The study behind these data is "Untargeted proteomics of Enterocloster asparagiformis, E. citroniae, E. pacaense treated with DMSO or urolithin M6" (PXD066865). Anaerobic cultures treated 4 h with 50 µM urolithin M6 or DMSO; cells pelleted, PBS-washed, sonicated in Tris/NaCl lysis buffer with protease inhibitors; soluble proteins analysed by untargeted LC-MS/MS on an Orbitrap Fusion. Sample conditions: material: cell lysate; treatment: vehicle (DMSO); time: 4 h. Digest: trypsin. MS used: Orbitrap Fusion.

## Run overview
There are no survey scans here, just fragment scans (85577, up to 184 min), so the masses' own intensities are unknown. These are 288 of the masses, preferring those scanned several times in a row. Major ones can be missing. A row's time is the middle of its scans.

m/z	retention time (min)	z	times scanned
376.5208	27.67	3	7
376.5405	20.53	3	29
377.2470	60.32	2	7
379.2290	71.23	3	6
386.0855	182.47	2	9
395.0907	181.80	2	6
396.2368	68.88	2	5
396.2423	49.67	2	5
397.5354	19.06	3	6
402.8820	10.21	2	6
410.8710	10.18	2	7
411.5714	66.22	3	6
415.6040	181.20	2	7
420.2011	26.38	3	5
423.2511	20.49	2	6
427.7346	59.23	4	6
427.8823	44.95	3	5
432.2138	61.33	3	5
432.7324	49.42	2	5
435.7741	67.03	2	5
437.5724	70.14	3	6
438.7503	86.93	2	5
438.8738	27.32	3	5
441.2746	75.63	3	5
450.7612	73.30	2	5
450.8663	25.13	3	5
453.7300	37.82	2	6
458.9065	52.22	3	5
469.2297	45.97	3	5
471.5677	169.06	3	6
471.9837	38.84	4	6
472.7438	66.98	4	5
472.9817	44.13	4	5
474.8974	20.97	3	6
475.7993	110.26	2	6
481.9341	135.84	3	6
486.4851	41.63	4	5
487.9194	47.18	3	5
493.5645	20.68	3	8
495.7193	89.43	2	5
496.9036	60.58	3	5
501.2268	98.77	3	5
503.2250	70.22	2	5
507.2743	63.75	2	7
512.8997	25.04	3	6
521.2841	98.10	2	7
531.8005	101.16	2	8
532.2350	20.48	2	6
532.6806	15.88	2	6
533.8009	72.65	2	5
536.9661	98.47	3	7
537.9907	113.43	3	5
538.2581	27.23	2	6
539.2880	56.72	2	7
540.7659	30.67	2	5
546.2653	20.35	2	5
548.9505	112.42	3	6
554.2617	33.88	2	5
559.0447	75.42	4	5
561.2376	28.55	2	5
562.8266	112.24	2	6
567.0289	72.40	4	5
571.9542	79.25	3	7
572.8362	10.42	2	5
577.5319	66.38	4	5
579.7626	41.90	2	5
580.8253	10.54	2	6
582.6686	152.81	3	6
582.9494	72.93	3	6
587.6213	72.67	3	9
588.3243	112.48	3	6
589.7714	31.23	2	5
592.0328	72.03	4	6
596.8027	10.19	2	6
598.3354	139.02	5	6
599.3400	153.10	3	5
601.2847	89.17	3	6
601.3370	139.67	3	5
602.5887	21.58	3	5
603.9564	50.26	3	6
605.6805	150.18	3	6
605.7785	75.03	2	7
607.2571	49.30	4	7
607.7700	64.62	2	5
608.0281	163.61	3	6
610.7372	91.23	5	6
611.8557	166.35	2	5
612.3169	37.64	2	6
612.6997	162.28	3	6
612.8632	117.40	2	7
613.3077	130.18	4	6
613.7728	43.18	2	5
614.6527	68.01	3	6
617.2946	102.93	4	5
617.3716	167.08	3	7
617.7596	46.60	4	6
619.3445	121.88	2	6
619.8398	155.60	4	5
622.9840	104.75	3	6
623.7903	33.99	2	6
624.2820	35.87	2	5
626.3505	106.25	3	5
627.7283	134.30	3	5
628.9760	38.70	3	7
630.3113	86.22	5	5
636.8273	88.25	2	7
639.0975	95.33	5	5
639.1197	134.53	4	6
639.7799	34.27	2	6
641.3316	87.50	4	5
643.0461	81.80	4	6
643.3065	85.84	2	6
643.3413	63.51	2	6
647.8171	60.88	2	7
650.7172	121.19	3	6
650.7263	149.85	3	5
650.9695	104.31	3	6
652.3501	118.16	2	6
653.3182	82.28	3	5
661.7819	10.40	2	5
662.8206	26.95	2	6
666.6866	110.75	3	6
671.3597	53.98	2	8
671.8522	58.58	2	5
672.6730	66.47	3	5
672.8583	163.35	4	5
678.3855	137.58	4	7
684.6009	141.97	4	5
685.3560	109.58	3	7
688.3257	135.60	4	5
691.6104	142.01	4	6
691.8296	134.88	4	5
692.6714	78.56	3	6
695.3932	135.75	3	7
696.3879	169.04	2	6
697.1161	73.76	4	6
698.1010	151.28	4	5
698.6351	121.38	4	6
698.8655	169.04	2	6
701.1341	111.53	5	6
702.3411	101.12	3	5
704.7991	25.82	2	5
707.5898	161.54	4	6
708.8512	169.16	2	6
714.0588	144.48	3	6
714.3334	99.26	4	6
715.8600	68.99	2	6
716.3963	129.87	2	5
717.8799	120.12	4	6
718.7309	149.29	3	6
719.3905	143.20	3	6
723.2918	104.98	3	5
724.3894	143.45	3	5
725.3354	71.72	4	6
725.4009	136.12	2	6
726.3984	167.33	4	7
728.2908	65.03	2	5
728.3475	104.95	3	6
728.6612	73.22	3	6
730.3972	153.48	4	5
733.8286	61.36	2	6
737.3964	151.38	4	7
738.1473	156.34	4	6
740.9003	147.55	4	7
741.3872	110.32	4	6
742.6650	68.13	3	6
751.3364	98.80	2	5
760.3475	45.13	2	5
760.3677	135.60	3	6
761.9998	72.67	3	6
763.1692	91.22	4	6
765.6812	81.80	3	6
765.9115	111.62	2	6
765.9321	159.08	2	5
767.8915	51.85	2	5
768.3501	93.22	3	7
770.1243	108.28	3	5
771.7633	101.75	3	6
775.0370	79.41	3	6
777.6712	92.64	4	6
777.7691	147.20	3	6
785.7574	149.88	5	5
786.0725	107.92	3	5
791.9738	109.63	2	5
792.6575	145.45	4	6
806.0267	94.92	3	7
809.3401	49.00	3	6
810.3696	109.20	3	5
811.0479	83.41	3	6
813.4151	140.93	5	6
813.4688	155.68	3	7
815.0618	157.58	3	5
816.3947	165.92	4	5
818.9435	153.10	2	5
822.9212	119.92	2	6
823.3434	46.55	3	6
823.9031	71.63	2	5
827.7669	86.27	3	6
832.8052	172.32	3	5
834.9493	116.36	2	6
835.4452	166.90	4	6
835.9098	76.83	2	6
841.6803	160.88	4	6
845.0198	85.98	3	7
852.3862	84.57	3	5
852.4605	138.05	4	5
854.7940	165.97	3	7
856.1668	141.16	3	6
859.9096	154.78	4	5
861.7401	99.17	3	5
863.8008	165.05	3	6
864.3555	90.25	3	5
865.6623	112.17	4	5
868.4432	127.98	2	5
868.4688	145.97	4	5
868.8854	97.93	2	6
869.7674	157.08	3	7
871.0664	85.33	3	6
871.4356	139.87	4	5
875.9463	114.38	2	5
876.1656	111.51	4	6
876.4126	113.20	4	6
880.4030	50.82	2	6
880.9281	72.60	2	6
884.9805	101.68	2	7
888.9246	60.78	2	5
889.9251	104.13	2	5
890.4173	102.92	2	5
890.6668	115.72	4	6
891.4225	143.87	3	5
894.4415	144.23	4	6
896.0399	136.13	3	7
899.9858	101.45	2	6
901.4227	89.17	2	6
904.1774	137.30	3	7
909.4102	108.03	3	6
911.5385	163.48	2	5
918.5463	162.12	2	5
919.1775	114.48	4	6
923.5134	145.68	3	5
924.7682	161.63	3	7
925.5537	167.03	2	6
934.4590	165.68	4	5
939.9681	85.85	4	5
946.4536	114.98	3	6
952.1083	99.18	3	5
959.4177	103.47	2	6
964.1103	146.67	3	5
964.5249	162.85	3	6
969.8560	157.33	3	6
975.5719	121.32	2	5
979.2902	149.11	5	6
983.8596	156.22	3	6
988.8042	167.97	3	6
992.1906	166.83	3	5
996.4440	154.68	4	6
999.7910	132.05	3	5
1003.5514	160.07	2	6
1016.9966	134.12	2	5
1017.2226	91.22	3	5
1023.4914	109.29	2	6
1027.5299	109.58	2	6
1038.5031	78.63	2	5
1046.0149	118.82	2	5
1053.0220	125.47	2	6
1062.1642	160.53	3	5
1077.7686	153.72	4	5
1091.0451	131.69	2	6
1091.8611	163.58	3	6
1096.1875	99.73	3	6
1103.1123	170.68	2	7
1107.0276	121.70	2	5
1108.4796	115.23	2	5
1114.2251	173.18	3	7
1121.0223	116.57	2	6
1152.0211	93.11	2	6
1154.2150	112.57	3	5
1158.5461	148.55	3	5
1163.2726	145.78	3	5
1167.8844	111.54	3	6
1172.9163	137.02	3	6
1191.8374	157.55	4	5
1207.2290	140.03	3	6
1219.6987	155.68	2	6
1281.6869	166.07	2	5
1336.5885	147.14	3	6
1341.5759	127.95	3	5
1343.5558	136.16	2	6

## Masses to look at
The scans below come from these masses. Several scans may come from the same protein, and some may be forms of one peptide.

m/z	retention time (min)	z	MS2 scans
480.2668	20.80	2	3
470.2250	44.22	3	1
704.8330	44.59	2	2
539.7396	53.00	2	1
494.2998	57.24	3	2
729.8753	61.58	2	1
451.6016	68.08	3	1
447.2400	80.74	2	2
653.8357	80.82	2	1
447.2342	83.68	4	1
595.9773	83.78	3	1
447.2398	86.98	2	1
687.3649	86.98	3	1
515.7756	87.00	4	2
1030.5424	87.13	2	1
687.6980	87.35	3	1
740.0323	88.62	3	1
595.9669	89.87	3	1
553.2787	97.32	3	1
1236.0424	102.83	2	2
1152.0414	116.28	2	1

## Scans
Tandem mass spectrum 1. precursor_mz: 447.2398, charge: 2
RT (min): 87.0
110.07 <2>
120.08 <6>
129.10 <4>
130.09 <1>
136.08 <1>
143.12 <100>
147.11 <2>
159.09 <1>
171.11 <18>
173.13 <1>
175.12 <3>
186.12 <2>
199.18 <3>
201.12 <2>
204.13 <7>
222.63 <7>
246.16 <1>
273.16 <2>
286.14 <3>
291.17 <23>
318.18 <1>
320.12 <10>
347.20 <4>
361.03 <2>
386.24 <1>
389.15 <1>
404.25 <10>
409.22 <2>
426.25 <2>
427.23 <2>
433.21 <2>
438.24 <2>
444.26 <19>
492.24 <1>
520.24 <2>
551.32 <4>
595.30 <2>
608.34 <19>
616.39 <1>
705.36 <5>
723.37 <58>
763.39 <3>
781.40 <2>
Peptide candidates:
* GIDGFLSGK (99%)
Peak identities:
y1: 147.11
y2: 204.13
y3: 291.17
y4: 404.25
y5: 551.32
y6: 608.34
y7: 723.37
b2: 171.11
b3: 286.14
y1-H2O: 129.10
y1-NH3: 130.09
y2-H2O: 186.12
y3-H2O: 273.16
y4-H2O: 386.24
y7-H2O: 705.36
a2: 143.12
precursor-H2O++: 438.24
int(LS-CO): 173.13
int(LS): 201.12
int(GFL): 318.18
int(DGF): 320.12
int(IDGF): 433.21
imm(F): 120.08

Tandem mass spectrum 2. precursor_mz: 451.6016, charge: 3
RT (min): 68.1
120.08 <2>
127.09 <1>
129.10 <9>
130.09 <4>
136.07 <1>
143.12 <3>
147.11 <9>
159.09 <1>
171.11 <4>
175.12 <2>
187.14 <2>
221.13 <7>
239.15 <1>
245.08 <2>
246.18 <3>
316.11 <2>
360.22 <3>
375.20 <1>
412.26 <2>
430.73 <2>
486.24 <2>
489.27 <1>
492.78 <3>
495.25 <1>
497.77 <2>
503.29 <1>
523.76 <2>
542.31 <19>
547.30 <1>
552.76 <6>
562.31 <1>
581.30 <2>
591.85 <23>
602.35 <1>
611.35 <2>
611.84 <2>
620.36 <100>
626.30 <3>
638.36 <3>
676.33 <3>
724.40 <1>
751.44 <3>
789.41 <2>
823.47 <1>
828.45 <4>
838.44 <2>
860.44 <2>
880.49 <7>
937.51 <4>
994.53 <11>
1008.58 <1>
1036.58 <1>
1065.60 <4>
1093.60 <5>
Peptide candidates:
* LGVVRPEIENVK (99%)
Peak identities:
y1: 147.11
y2: 246.18
y3: 360.22
y4: 489.27
y5: 602.35
y7: 828.45
y8++: 492.78
y9++: 542.31
y10++: 591.85
y11++: 620.36
b2: 171.11
b7: 751.44
y1-H2O: 129.10
y1-NH3: 130.09
y9-H2O: 1065.60
y11-H2O++: 611.35
y11-NH3++: 611.84
a2: 143.12
int(GVVR): 412.26

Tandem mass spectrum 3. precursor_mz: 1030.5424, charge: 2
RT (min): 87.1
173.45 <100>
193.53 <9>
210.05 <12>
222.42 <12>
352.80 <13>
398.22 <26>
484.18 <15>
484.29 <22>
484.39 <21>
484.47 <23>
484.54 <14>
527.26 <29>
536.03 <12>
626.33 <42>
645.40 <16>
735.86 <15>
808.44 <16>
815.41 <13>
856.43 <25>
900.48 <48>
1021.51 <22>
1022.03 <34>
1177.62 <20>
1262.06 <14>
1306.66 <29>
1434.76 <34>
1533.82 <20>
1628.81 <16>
Peptide candidates:
* FIHEVKEGQFAEAAATIAK (90%)
Peak identities:
y7: 645.40
y12: 1177.62
y13: 1306.66
y14: 1434.76
y15: 1533.82
y17++: 900.48
b3: 398.22
b4: 527.26
b5: 626.33
b15: 1628.81
b16-H2O++: 856.43
precursor-NH3++: 1022.03

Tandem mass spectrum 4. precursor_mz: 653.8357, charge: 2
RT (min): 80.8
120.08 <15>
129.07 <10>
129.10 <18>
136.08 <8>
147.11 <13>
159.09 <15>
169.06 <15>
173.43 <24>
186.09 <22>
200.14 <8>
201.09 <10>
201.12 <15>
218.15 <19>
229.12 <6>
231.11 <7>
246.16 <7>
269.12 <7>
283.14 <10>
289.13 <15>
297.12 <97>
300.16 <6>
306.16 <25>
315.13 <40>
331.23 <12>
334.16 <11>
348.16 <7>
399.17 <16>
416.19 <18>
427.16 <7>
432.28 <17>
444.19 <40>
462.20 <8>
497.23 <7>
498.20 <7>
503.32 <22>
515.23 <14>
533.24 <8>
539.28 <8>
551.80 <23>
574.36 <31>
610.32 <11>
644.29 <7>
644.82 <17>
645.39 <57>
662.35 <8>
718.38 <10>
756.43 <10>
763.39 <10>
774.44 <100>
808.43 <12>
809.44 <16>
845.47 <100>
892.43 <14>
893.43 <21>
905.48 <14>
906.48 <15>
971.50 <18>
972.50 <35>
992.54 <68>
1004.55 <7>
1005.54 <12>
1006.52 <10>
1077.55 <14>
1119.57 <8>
Peptide candidates:
* EGQFAEAAATIAK (99%)
Peak identities:
y1: 147.11
y2: 218.15
y3: 331.23
y4: 432.28
y5: 503.32
y6: 574.36
y7: 645.39
y8: 774.44
y9: 845.47
y10: 992.54
b3: 315.13
b4: 462.20
b5: 533.24
y1-H2O: 129.10
y2-H2O: 200.14
y2-NH3: 201.12
y8-H2O: 756.43
y11-H2O++: 551.80
b2-H2O: 169.06
b3-H2O: 297.12
b4-H2O: 444.19
b5-H2O: 515.23
int(GQ): 186.09
int(AE): 201.09
int(FAE): 348.16
imm(F): 120.08

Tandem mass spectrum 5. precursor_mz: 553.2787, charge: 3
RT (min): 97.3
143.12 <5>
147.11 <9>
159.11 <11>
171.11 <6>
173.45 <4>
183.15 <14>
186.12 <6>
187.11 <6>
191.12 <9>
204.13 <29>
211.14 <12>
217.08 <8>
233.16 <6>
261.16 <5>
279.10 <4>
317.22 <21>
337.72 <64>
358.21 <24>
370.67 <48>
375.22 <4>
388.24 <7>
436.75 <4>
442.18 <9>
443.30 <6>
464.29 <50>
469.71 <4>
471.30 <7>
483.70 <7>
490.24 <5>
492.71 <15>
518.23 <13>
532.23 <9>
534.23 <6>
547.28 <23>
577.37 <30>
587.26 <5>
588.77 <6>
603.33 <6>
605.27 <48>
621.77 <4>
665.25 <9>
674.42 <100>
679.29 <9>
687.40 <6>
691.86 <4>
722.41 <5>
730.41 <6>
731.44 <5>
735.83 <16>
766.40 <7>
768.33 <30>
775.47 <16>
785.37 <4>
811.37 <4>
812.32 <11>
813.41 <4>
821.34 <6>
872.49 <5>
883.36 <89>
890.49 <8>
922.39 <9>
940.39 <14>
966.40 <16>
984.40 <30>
Peptide candidates:
* AFRDDYDTPIFIGK (99%)
Peak identities:
y1: 147.11
y2: 204.13
y3: 317.22
y3++: 159.11
y4: 464.29
y5: 577.37
y6: 674.42
y6++: 337.72
y7: 775.47
y7++: 388.24
y8: 890.49
b3: 375.22
b4: 490.24
b5: 605.27
b6: 768.33
b7: 883.36
b7++: 442.18
b8: 984.40
b8++: 492.71
y2-H2O: 186.12
y2-NH3: 187.11
y8-H2O: 872.49
y8-H2O++: 436.75
b5-H2O: 587.26
b8-H2O: 966.40
b8-H2O++: 483.70
b9-H2O++: 532.23
b10-H2O++: 588.77
a2: 191.12
precursor-H2O+++: 547.28
int(IG-CO): 143.12
int(IG): 171.11
int(PI-CO): 183.15
int(PI): 211.14
int(DT): 217.08
int(IF-CO): 233.16
int(IF): 261.16
int(DY): 279.10
int(PIF): 358.21
int(PIFI): 471.30
int(FRDD): 534.23

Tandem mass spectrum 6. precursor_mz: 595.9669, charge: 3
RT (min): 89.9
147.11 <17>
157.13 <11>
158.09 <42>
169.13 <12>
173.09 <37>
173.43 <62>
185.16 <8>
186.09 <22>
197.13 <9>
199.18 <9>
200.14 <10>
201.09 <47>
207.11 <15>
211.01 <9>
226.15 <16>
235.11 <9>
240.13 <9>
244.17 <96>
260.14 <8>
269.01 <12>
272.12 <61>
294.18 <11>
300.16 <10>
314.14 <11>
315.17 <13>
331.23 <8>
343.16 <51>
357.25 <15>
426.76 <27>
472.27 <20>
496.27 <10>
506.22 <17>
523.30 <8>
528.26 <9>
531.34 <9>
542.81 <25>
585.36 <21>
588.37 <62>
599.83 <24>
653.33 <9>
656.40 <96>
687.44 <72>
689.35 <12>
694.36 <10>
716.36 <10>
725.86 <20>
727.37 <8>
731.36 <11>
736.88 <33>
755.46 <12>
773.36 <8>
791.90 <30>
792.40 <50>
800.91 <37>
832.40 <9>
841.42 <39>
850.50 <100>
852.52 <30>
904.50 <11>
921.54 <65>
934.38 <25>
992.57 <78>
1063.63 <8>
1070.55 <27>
Peptide candidates:
* NAQC[+58.0055]IKGC[+58.0055]PVAIDIPK (90%)
Peak identities:
y1: 147.11
y2: 244.17
y3: 357.25
y4: 472.27
y5: 585.36
y6: 656.40
y7: 755.46
y8: 852.52
y8++: 426.76
y10: 1070.55
y11++: 599.83
y13++: 736.88
y14++: 800.91
b2: 186.09
b3: 314.14
b7: 773.36
b8: 934.38
y2-H2O: 226.15
y14-H2O++: 791.90
y14-NH3++: 792.40
a2: 158.09
int(AID): 300.16

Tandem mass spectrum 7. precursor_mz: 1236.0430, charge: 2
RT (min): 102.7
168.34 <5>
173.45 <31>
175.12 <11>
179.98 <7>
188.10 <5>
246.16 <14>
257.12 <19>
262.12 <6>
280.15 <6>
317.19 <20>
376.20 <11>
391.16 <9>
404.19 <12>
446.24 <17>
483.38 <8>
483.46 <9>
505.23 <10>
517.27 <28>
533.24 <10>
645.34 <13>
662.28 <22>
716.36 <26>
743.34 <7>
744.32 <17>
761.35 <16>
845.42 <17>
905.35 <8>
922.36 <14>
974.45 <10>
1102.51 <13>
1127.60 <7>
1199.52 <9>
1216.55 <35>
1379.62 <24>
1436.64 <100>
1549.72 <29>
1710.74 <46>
Peptide candidates:
* AANFEEVC[+58.0055]LGYNQEEAQAEAAR (90%)
Peak identities:
y1: 175.12
y2: 246.16
y3: 317.19
y4: 446.24
y5: 517.27
y7: 716.36
y8: 845.42
y9: 974.45
y10: 1102.51
y11: 1216.55
y12: 1379.62
y13: 1436.64
y14: 1549.72
y15: 1710.74
b3: 257.12
b4: 404.19
b5: 533.24
b6: 662.28
b7: 761.35
b8: 922.36
y11-NH3: 1199.52
b7-H2O: 743.34
b7-NH3: 744.32
a4: 376.20
int(NF): 262.12
int(NFE): 391.16

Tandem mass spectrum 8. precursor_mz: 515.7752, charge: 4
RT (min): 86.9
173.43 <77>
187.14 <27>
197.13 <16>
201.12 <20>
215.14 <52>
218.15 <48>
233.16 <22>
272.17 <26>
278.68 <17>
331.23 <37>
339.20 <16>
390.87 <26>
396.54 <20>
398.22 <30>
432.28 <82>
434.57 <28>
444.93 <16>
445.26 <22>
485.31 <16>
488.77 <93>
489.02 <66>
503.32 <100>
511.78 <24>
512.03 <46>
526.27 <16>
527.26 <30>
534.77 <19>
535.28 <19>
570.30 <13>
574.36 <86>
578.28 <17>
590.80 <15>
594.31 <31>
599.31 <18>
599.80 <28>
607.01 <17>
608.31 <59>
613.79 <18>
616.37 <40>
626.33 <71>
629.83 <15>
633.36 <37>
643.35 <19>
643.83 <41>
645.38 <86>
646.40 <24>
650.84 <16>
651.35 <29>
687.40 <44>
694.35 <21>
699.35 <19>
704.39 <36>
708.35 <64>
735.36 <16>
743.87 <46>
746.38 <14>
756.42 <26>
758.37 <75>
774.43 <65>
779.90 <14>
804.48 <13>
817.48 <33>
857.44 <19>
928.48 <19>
Same neutral mass as scan 3, in a different charge state and at about the same time. The peaks in common include scan 3's b3, b4 and b5.
Peptide candidates:
* FIHEVKEGQFAEAAATIAK (99%)
Peak identities:
y2: 218.15
y3: 331.23
y4: 432.28
y5: 503.32
y6: 574.36
y8: 774.43
b3: 398.22
b4: 527.26
b5: 626.33
b9++: 534.77
b10++: 608.31
b11++: 643.83
b12++: 708.35
b13++: 743.87
y2-NH3: 201.12
y5-H2O: 485.31
y6-H2O++: 278.68
y8-H2O: 756.42
b9-NH3++: 526.27
b10-H2O++: 599.31
b10-NH3++: 599.80
b12-H2O++: 699.35
b13-NH3++: 735.36
a2: 233.16
int(TI-CO): 187.14
int(TI-H2O): 197.13
int(TI): 215.14
b9++ M+1: 535.28

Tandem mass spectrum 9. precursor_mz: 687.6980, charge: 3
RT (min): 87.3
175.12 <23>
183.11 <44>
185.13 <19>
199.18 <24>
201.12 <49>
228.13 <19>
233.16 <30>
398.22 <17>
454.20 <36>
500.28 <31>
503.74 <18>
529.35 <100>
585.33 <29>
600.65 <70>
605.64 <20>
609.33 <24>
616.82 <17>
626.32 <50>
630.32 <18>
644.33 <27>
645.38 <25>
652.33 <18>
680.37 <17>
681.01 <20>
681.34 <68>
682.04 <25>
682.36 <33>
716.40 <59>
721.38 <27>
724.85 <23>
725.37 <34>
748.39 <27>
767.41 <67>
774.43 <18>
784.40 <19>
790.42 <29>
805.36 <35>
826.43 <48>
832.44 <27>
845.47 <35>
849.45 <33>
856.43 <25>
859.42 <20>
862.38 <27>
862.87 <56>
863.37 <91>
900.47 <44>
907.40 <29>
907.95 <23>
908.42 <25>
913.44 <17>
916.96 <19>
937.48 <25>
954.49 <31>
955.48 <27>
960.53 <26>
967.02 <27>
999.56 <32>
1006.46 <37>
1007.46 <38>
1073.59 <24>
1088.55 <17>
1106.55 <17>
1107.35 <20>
Peptide candidates:
* FIHEVKEGQFAEAAATIAK picked at isotope +1 (75%)
Peak identities:
y7: 645.38
y8: 774.43
y9: 845.47
y15++: 767.41
y17++: 900.47
b3: 398.22
b5: 626.32
y2-NH3: 201.12
b16-H2O++: 856.43
b17-NH3++: 913.44
a2: 233.16
precursor-H2O+++: 681.34

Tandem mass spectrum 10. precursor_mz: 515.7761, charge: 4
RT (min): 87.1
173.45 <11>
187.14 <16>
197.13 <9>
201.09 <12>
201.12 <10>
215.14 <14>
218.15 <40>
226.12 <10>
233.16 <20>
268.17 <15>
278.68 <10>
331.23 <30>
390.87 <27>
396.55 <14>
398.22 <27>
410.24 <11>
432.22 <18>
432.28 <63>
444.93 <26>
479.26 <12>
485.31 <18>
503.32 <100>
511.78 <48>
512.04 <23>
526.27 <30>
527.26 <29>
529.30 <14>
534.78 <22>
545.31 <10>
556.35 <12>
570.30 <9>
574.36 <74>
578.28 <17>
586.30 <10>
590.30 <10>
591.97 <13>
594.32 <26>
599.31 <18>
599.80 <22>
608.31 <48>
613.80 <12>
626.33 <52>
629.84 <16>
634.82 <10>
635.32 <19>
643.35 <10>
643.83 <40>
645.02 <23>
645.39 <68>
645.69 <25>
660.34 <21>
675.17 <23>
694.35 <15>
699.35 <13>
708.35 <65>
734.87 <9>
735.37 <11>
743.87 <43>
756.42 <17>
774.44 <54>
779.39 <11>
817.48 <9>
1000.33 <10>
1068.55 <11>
The same precursor as scan 8 and at about the same time. The peaks in common include that scan's b12++, b13++, y2, y3, y4, y5, y6 and y8.
Peptide candidates:
* FIHEVKEGQFAEAAATIAK (99%)
Peak identities:
y2: 218.15
y3: 331.23
y4: 432.28
y5: 503.32
y6: 574.36
y7: 645.39
y8: 774.44
b3: 398.22
b4: 527.26
b5: 626.33
b9: 1068.55
b9++: 534.78
b10++: 608.31
b11++: 643.83
b12++: 708.35
b13++: 743.87
b14++: 779.39
y2-NH3: 201.12
y5-H2O: 485.31
y6-H2O: 556.35
y6-H2O++: 278.68
y8-H2O: 756.42
b9-NH3++: 526.27
b10-H2O++: 599.31
b10-NH3++: 599.80
b11-H2O++: 634.82
b11-NH3++: 635.32
b12-H2O++: 699.35
b13-H2O++: 734.87
a2: 233.16
int(TI-CO): 187.14
int(TI-H2O): 197.13
int(AE): 201.09
int(TI): 215.14
int(IHEV): 479.26
b13-H2O++ M+1: 735.37

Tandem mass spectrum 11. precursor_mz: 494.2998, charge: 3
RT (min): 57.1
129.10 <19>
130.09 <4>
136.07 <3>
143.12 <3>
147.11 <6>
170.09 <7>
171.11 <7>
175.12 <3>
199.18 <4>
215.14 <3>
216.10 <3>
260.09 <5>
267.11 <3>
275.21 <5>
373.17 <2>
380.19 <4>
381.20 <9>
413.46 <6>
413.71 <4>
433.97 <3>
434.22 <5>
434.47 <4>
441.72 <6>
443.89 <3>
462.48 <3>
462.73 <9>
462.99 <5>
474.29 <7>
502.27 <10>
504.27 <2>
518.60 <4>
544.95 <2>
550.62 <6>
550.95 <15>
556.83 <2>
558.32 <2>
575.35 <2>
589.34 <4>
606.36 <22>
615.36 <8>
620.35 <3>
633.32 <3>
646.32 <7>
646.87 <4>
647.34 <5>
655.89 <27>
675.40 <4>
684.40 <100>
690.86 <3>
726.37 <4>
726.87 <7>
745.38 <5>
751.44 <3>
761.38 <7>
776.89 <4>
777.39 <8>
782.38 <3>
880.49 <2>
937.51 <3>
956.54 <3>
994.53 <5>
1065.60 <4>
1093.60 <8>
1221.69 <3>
Compared with scan 2, this peptide measures about 128.09 Da heavier. Shared peaks include that scan's b2, b7 and y1. Shifted by that mass, divided by the ion's charge: that scan's y7 to 956.54 (y8 here), y8++ to 556.83 (y9++ here), y9++ to 606.36 (y10++ here), y10++ to 655.89 (y11++ here), y11++ to 684.40 (y12++ here).
Peptide candidates:
* LGVVRPEIENVKK (99%)
Peak identities:
y1: 147.11
y2: 275.21
y8: 956.54
y9++: 556.83
y10++: 606.36
y11++: 655.89
y12++: 684.40
b2: 171.11
b7: 751.44
y1-H2O: 129.10
y1-NH3: 130.09
y12-H2O++: 675.40
a2: 143.12

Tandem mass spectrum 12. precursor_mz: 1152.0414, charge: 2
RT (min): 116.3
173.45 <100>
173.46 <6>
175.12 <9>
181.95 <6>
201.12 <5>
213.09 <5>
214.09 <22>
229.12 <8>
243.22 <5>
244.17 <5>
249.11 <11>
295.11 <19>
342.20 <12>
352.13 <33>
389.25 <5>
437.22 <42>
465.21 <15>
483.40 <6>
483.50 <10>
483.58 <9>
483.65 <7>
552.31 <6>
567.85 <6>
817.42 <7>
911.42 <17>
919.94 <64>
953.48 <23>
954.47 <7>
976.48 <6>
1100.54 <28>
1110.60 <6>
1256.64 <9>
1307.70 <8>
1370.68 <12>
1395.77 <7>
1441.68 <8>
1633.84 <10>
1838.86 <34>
Peptide candidates:
* FM[Oxidation]GIPGENANGVFSANEYLTR (99%)
Peak identities:
y1: 175.12
y3: 389.25
y4: 552.31
y8: 953.48
y9: 1100.54
y11: 1256.64
y17: 1838.86
y17++: 919.94
y18++: 976.48
b2: 295.11
b3: 352.13
b4: 465.21
y17-NH3++: 911.42
a4: 437.22

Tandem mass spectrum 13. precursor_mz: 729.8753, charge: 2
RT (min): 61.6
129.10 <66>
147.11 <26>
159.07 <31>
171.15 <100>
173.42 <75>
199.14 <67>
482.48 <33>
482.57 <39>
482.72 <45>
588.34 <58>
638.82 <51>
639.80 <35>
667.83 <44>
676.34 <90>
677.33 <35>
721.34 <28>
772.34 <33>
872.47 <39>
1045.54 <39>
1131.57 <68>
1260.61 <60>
Peptide candidates:
* VVESGDGQVAGLEAK (90%)
Peak identities:
y1: 147.11
y6: 588.34
y9: 872.47
y12: 1131.57
y13: 1260.61
b2: 199.14
b8: 772.34
y1-H2O: 129.10
a2: 171.15

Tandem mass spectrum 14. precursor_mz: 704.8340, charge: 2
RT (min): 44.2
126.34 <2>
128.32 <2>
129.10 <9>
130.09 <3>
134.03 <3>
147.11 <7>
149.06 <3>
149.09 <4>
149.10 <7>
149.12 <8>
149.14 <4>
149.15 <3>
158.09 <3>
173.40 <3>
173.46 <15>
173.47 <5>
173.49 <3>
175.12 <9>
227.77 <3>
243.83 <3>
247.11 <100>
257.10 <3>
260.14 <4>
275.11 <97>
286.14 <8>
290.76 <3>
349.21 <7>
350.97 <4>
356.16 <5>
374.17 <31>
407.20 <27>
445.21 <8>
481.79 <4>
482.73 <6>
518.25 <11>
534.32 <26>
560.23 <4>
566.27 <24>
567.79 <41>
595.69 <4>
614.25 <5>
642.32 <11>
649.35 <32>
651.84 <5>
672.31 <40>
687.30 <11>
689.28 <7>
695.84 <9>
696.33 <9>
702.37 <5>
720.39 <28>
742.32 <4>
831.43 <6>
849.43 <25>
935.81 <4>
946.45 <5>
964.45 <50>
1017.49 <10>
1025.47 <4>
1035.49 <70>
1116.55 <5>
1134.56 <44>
Peptide candidates:
* C[+58.0055]IVADEAN[+0.9840]GKTTK (90%)
Peak identities:
y1: 147.11
y3: 349.21
y5: 534.32
y6: 649.35
y7: 720.39
y8: 849.43
y9: 964.45
y9++: 482.73
y10: 1035.49
y10++: 518.25
y11: 1134.56
y11++: 567.79
b2: 275.11
b3: 374.17
b4: 445.21
b5: 560.23
b6: 689.28
y1-H2O: 129.10
y1-NH3: 130.09
y7-H2O: 702.37
y8-H2O: 831.43
y9-H2O: 946.45
y10-H2O: 1017.49
y11-H2O: 1116.55
b2-H2O: 257.10
b3-H2O: 356.16
a1: 134.03
a2: 247.11
precursor-H2O++: 695.84
precursor-NH3++: 696.33
int(VAD): 286.14

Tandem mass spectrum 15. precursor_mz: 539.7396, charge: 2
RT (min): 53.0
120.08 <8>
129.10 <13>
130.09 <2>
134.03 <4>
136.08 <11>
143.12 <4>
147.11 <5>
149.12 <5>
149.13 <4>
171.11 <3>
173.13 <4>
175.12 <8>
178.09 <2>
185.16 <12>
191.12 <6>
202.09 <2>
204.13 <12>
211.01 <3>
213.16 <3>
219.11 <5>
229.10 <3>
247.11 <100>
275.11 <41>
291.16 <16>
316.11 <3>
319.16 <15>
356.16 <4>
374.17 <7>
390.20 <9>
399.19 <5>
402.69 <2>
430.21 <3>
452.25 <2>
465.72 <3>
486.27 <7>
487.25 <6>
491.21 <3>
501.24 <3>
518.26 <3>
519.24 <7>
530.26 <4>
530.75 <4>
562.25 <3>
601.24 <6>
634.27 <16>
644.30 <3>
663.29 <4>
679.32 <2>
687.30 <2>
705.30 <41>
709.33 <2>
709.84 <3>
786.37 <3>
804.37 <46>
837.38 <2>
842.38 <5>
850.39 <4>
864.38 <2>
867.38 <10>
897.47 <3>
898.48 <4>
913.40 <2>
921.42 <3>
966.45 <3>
Against scan 14, the neutral mass is about 330.19 Da lighter. The peaks in common include scan 14's b2, b3 and y1. Shifted by that mass: scan 14's y5 to 204.13 (y2 here), y6 to 319.16 (y3 here), y7 to 390.20 (y4 here), y8 to 519.24 (y5 here), y9 to 634.27 (y6 here).
Peptide candidates:
* C[+58.0055]IVADEAN[+0.9840]GK (90%)
Peak identities:
y1: 147.11
y2: 204.13
y3: 319.16
y4: 390.20
y5: 519.24
y6: 634.27
y7: 705.30
y8: 804.37
y8++: 402.69
b2: 275.11
b3: 374.17
y1-H2O: 129.10
y1-NH3: 130.09
y7-H2O: 687.30
b3-H2O: 356.16
a1: 134.03
a2: 247.11
int(VA-CO): 143.12
int(VA): 171.11
int(IV-CO): 185.16
int(IV): 213.16
int(ADE): 316.11

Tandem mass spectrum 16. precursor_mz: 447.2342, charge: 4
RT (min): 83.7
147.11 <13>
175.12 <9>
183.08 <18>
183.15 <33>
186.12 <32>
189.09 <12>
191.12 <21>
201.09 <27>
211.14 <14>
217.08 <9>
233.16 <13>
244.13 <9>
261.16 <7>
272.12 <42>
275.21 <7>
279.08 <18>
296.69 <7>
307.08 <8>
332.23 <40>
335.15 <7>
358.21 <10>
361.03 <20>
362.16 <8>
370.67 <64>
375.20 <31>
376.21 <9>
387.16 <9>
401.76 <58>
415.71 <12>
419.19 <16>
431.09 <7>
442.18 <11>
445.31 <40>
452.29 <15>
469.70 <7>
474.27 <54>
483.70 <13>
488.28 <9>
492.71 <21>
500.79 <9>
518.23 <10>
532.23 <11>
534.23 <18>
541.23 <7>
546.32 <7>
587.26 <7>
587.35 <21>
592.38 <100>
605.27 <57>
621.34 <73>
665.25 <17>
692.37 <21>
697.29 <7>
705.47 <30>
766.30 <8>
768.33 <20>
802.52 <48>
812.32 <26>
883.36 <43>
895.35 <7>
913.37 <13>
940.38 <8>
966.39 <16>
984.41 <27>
Compared with scan 5, the neutral mass is about 128.09 Da heavier. Shared peaks include that scan's b5, b6, b7, b7++, b8, b8++ and y1. Shifted by that mass: scan 5's y2 to 332.23 (y3 here), y3 to 445.31 (y4 here), y4 to 592.38 (y5 here), y5 to 705.47 (y6 here), y6 to 802.52 (y7 here).
Peptide candidates:
* AFRDDYDTPIFIGKK (99%)
Peak identities:
y1: 147.11
y2: 275.21
y3: 332.23
y4: 445.31
y5: 592.38
y5++: 296.69
y6: 705.47
y7: 802.52
y7++: 401.76
y8++: 452.29
b5: 605.27
b6: 768.33
b7: 883.36
b7++: 442.18
b8: 984.41
b8++: 492.71
b9++: 541.23
y9-H2O++: 500.79
b5-H2O: 587.26
b8-H2O: 966.39
b8-H2O++: 483.70
b9-H2O++: 532.23
a2: 191.12
int(PI-CO): 183.15
int(GK): 186.12
int(DT-CO): 189.09
int(PI): 211.14
int(DT): 217.08
int(IF-CO): 233.16
int(IF): 261.16
int(PIF): 358.21
int(RDD): 387.16
int(FRDD): 534.23

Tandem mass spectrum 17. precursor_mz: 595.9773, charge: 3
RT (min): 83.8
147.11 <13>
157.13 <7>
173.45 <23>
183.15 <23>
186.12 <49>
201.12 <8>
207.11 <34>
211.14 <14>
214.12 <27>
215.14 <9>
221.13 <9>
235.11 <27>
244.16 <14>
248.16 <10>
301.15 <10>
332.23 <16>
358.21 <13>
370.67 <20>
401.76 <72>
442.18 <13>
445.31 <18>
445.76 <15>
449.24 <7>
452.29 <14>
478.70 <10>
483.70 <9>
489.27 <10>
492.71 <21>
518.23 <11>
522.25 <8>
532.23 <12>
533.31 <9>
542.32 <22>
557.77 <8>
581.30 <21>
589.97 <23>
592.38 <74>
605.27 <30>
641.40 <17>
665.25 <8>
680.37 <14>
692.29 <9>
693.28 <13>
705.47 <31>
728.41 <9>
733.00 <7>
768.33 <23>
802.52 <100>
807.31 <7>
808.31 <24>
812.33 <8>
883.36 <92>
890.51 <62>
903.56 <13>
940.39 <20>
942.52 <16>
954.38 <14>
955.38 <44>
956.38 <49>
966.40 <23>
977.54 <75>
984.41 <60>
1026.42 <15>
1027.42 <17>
Same neutral mass as scan 16, at another charge and at about the same time. Shared peaks include scan 16's y1, y3, y4, y5, y6, y7, y7++ and y8++.
Peptide candidates:
* AFRDDYDTPIFIGKK (99%)
Peak identities:
y1: 147.11
y3: 332.23
y4: 445.31
y5: 592.38
y6: 705.47
y7: 802.52
y7++: 401.76
y8: 903.56
y8++: 452.29
b5: 605.27
b6: 768.33
b7: 883.36
b7++: 442.18
b8: 984.41
b8++: 492.71
b8-H2O: 966.40
b8-H2O++: 483.70
b9-H2O++: 532.23
precursor-H2O+++: 589.97
int(PI-CO): 183.15
int(GK): 186.12
int(PI): 211.14
int(PIF): 358.21

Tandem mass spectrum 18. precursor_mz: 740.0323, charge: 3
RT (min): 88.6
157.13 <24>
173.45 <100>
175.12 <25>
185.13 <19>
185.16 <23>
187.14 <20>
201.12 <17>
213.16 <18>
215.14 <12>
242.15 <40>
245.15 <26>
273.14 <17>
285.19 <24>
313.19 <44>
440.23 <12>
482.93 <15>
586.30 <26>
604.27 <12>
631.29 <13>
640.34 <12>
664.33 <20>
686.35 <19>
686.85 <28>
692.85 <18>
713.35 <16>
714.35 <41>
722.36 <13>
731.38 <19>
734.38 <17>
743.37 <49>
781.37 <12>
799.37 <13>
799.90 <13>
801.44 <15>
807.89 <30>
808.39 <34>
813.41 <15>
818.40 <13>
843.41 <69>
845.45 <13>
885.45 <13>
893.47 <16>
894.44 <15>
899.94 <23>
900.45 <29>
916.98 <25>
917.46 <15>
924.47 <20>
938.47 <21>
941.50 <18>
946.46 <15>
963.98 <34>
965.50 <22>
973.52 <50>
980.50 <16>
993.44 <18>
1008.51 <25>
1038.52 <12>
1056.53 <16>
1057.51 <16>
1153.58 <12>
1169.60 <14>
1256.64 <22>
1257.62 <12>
Peptide candidates: unknown

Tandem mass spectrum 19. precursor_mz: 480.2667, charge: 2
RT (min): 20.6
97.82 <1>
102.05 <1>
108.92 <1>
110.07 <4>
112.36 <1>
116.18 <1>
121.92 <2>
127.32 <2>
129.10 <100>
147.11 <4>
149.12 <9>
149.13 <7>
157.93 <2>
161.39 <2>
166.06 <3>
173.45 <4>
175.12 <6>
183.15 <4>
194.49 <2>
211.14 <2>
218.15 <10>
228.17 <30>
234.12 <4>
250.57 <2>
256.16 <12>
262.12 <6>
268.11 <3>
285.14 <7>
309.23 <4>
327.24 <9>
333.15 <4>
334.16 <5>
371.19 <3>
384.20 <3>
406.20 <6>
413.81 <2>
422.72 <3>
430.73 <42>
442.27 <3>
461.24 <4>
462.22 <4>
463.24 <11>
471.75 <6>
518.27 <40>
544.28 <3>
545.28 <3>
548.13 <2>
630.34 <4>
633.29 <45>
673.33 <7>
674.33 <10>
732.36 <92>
Peptide candidates: unassigned

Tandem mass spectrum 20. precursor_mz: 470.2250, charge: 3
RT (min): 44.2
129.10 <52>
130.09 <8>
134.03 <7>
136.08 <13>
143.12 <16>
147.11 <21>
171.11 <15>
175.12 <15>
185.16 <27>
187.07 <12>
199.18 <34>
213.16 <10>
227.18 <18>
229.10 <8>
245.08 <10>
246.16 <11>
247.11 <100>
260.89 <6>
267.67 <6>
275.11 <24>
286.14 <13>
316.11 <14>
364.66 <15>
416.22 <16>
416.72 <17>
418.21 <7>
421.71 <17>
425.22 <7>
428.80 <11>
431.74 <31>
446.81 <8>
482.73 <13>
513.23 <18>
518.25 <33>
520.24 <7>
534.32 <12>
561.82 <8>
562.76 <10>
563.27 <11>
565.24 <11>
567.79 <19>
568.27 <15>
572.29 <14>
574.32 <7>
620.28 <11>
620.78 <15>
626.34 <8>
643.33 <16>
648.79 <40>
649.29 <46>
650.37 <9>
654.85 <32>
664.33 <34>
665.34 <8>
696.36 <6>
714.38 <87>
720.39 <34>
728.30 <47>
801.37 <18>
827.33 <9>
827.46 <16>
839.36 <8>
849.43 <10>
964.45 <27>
Same neutral mass as scan 14, in a different charge state and at about the same time. The peaks in common include that scan's y1, y5, y7, y8, y9, y9++, y10++ and y11++.
Peptide candidates:
* C[+58.0055]IVADEAN[+0.9840]GKTTK (90%)
Peak identities:
y1: 147.11
y5: 534.32
y5++: 267.67
y7: 720.39
y8: 849.43
y8++: 425.22
y9: 964.45
y9++: 482.73
y10++: 518.25
y11++: 567.79
b2: 275.11
y1-H2O: 129.10
y1-NH3: 130.09
y8-H2O++: 416.22
a1: 134.03
a2: 247.11
int(VAD): 286.14
int(ADE): 316.11

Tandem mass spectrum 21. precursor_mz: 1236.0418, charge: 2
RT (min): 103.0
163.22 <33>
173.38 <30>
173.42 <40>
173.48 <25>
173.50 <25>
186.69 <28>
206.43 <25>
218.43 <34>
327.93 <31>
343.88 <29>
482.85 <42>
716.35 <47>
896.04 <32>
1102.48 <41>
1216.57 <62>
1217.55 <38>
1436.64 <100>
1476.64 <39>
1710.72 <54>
The same precursor as scan 7 and at about the same time. Recurring here: scan 7's y11, y13 and y15.
Peptide candidates:
* AANFEEVC[+58.0055]LGYNQEEAQAEAAR (60%)
Peak identities:
y11: 1216.57
y13: 1436.64
y15: 1710.72

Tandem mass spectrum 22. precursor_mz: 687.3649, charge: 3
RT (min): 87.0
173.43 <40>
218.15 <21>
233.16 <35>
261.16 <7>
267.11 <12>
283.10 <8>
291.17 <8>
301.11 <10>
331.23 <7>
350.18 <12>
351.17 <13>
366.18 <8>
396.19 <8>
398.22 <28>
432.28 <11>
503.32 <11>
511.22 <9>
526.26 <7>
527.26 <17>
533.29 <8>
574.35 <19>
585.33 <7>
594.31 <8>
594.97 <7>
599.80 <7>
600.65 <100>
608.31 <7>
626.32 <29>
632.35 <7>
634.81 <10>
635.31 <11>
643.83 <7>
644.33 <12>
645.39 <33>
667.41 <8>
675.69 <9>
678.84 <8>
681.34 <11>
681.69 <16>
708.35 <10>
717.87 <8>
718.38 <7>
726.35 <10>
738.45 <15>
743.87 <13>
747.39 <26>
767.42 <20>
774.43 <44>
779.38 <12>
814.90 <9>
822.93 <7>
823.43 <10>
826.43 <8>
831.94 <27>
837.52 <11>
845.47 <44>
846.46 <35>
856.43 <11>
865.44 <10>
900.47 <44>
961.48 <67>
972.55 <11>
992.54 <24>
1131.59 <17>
Same neutral mass as scan 8, in a different charge state and at about the same time. Shared peaks include scan 8's b12++, b13++, y2, y3, y4, y5, y6 and y8.
Peptide candidates:
* FIHEVKEGQFAEAAATIAK (99%)
Peak identities:
y2: 218.15
y3: 331.23
y4: 432.28
y5: 503.32
y6: 574.35
y7: 645.39
y8: 774.43
y9: 845.47
y10: 992.54
y15++: 767.42
y16++: 831.94
y17++: 900.47
y17+++: 600.65
b2: 261.16
b3: 398.22
b4: 527.26
b5: 626.32
b10++: 608.31
b11++: 643.83
b12++: 708.35
b13++: 743.87
b14++: 779.38
b15++: 814.90
b16++: 865.44
y16-H2O++: 822.93
y16-NH3++: 823.43
b9-NH3++: 526.26
b10-NH3++: 599.80
b11-NH3++: 635.31
b16-H2O++: 856.43
a2: 233.16
precursor-NH3+++: 681.69
int(HE): 267.11
int(HEV): 366.18

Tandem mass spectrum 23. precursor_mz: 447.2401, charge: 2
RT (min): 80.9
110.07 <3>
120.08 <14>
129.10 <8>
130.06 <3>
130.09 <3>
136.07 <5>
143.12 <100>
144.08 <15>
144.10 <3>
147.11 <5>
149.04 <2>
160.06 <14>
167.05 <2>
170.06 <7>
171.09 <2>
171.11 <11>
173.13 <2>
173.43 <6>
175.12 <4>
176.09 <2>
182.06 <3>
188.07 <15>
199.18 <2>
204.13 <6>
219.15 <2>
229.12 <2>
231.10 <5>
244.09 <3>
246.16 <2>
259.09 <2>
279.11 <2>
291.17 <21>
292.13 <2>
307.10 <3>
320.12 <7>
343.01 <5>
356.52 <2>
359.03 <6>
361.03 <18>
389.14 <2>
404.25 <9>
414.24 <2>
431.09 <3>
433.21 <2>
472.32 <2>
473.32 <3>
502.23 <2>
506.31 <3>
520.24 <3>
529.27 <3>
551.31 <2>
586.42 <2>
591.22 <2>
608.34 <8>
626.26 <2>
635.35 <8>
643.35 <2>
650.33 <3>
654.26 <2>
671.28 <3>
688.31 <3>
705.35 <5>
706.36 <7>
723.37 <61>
Same precursor as scan 1, but 6 min earlier. The peaks in common include scan 1's b2, y1, y2, y3, y4, y5, y6 and y7.
Peptide candidates:
* GIDGFLSGK (99%)
Peak identities:
y1: 147.11
y2: 204.13
y3: 291.17
y4: 404.25
y5: 551.31
y6: 608.34
y7: 723.37
b2: 171.11
y1-H2O: 129.10
y1-NH3: 130.09
y7-H2O: 705.35
a2: 143.12
int(ID): 229.12
int(DGF): 320.12
int(IDGF): 433.21
imm(F): 120.08

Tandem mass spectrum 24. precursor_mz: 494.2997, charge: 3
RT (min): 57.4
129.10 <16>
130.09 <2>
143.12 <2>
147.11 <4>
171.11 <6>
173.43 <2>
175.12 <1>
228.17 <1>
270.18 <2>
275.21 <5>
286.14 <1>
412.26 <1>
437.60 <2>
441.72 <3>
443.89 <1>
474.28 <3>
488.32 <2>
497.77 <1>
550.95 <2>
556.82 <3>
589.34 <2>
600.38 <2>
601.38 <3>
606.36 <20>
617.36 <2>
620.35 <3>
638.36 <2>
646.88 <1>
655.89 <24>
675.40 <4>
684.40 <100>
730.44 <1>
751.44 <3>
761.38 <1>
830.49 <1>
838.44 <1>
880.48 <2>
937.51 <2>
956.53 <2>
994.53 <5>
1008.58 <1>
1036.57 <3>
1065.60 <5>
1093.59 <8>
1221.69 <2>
Same precursor as scan 11 and at about the same time. Recurring here: that scan's b7, y1, y2, y8, y9++, y10++, y11++ and y12++.
Peptide candidates:
* LGVVRPEIENVKK (99%)
Peak identities:
y1: 147.11
y2: 275.21
y4: 488.32
y5: 617.36
y6: 730.44
y8: 956.53
y9++: 556.82
y10++: 606.36
y11++: 655.89
y11+++: 437.60
y12++: 684.40
b2: 171.11
b3: 270.18
b7: 751.44
y1-H2O: 129.10
y1-NH3: 130.09
y11-H2O++: 646.88
y12-H2O++: 675.40
a2: 143.12
int(VK): 228.17
int(GVVR): 412.26

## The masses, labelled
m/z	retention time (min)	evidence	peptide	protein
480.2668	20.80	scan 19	unknown	-
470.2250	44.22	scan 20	C[+58.0055]IVADEAN[+0.9840]GKTTK	gltA
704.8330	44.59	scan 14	C[+58.0055]IVADEAN[+0.9840]GKTTK	gltA
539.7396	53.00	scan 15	C[+58.0055]IVADEAN[+0.9840]GK	gltA
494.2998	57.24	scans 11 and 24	LGVVRPEIENVKK	gltA
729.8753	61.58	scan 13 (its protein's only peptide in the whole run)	VVESGDGQVAGLEAK	NADPH-dependent glutamate synthase beta subunit-like oxidoreductase (A0ABV2G3J8) (rests on one peptide)
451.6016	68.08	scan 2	LGVVRPEIENVK	gltA
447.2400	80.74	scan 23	GIDGFLSGK	gltA
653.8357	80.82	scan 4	EGQFAEAAATIAK	gltA
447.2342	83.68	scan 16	AFRDDYDTPIFIGKK	gltA
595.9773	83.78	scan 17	AFRDDYDTPIFIGKK	gltA
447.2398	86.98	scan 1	GIDGFLSGK	gltA
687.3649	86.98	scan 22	FIHEVKEGQFAEAAATIAK	gltA
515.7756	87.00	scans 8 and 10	FIHEVKEGQFAEAAATIAK	gltA
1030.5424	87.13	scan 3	FIHEVKEGQFAEAAATIAK	gltA
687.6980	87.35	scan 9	FIHEVKEGQFAEAAATIAK picked at isotope +1 (uncertain)	gltA, if the peptide is right
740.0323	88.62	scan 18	unknown	-
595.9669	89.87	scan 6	NAQC[+58.0055]IKGC[+58.0055]PVAIDIPK	gltA
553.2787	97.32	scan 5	AFRDDYDTPIFIGK	gltA
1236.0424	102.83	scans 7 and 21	AANFEEVC[+58.0055]LGYNQEEAQAEAAR	gltA
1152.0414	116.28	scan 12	FM[Oxidation]GIPGENANGVFSANEYLTR	gltA

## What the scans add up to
- Scans 1, 2, 3, 4, 5, 6, 7, 8, 10, 11, 12, 14, 15, 16, 17, 20, 22, 23 and 24: 12 peptides of Glutamate synthase (NADPH), homotetrameric (gltA, C0CXS8, [Clostridium] asparagiforme). These scans cover residues 18-39, 45-79, 189-201, 241-261, 267-281, 412-424 and 453-461 of its 461 residues. Scans 9 and 21 may belong here too.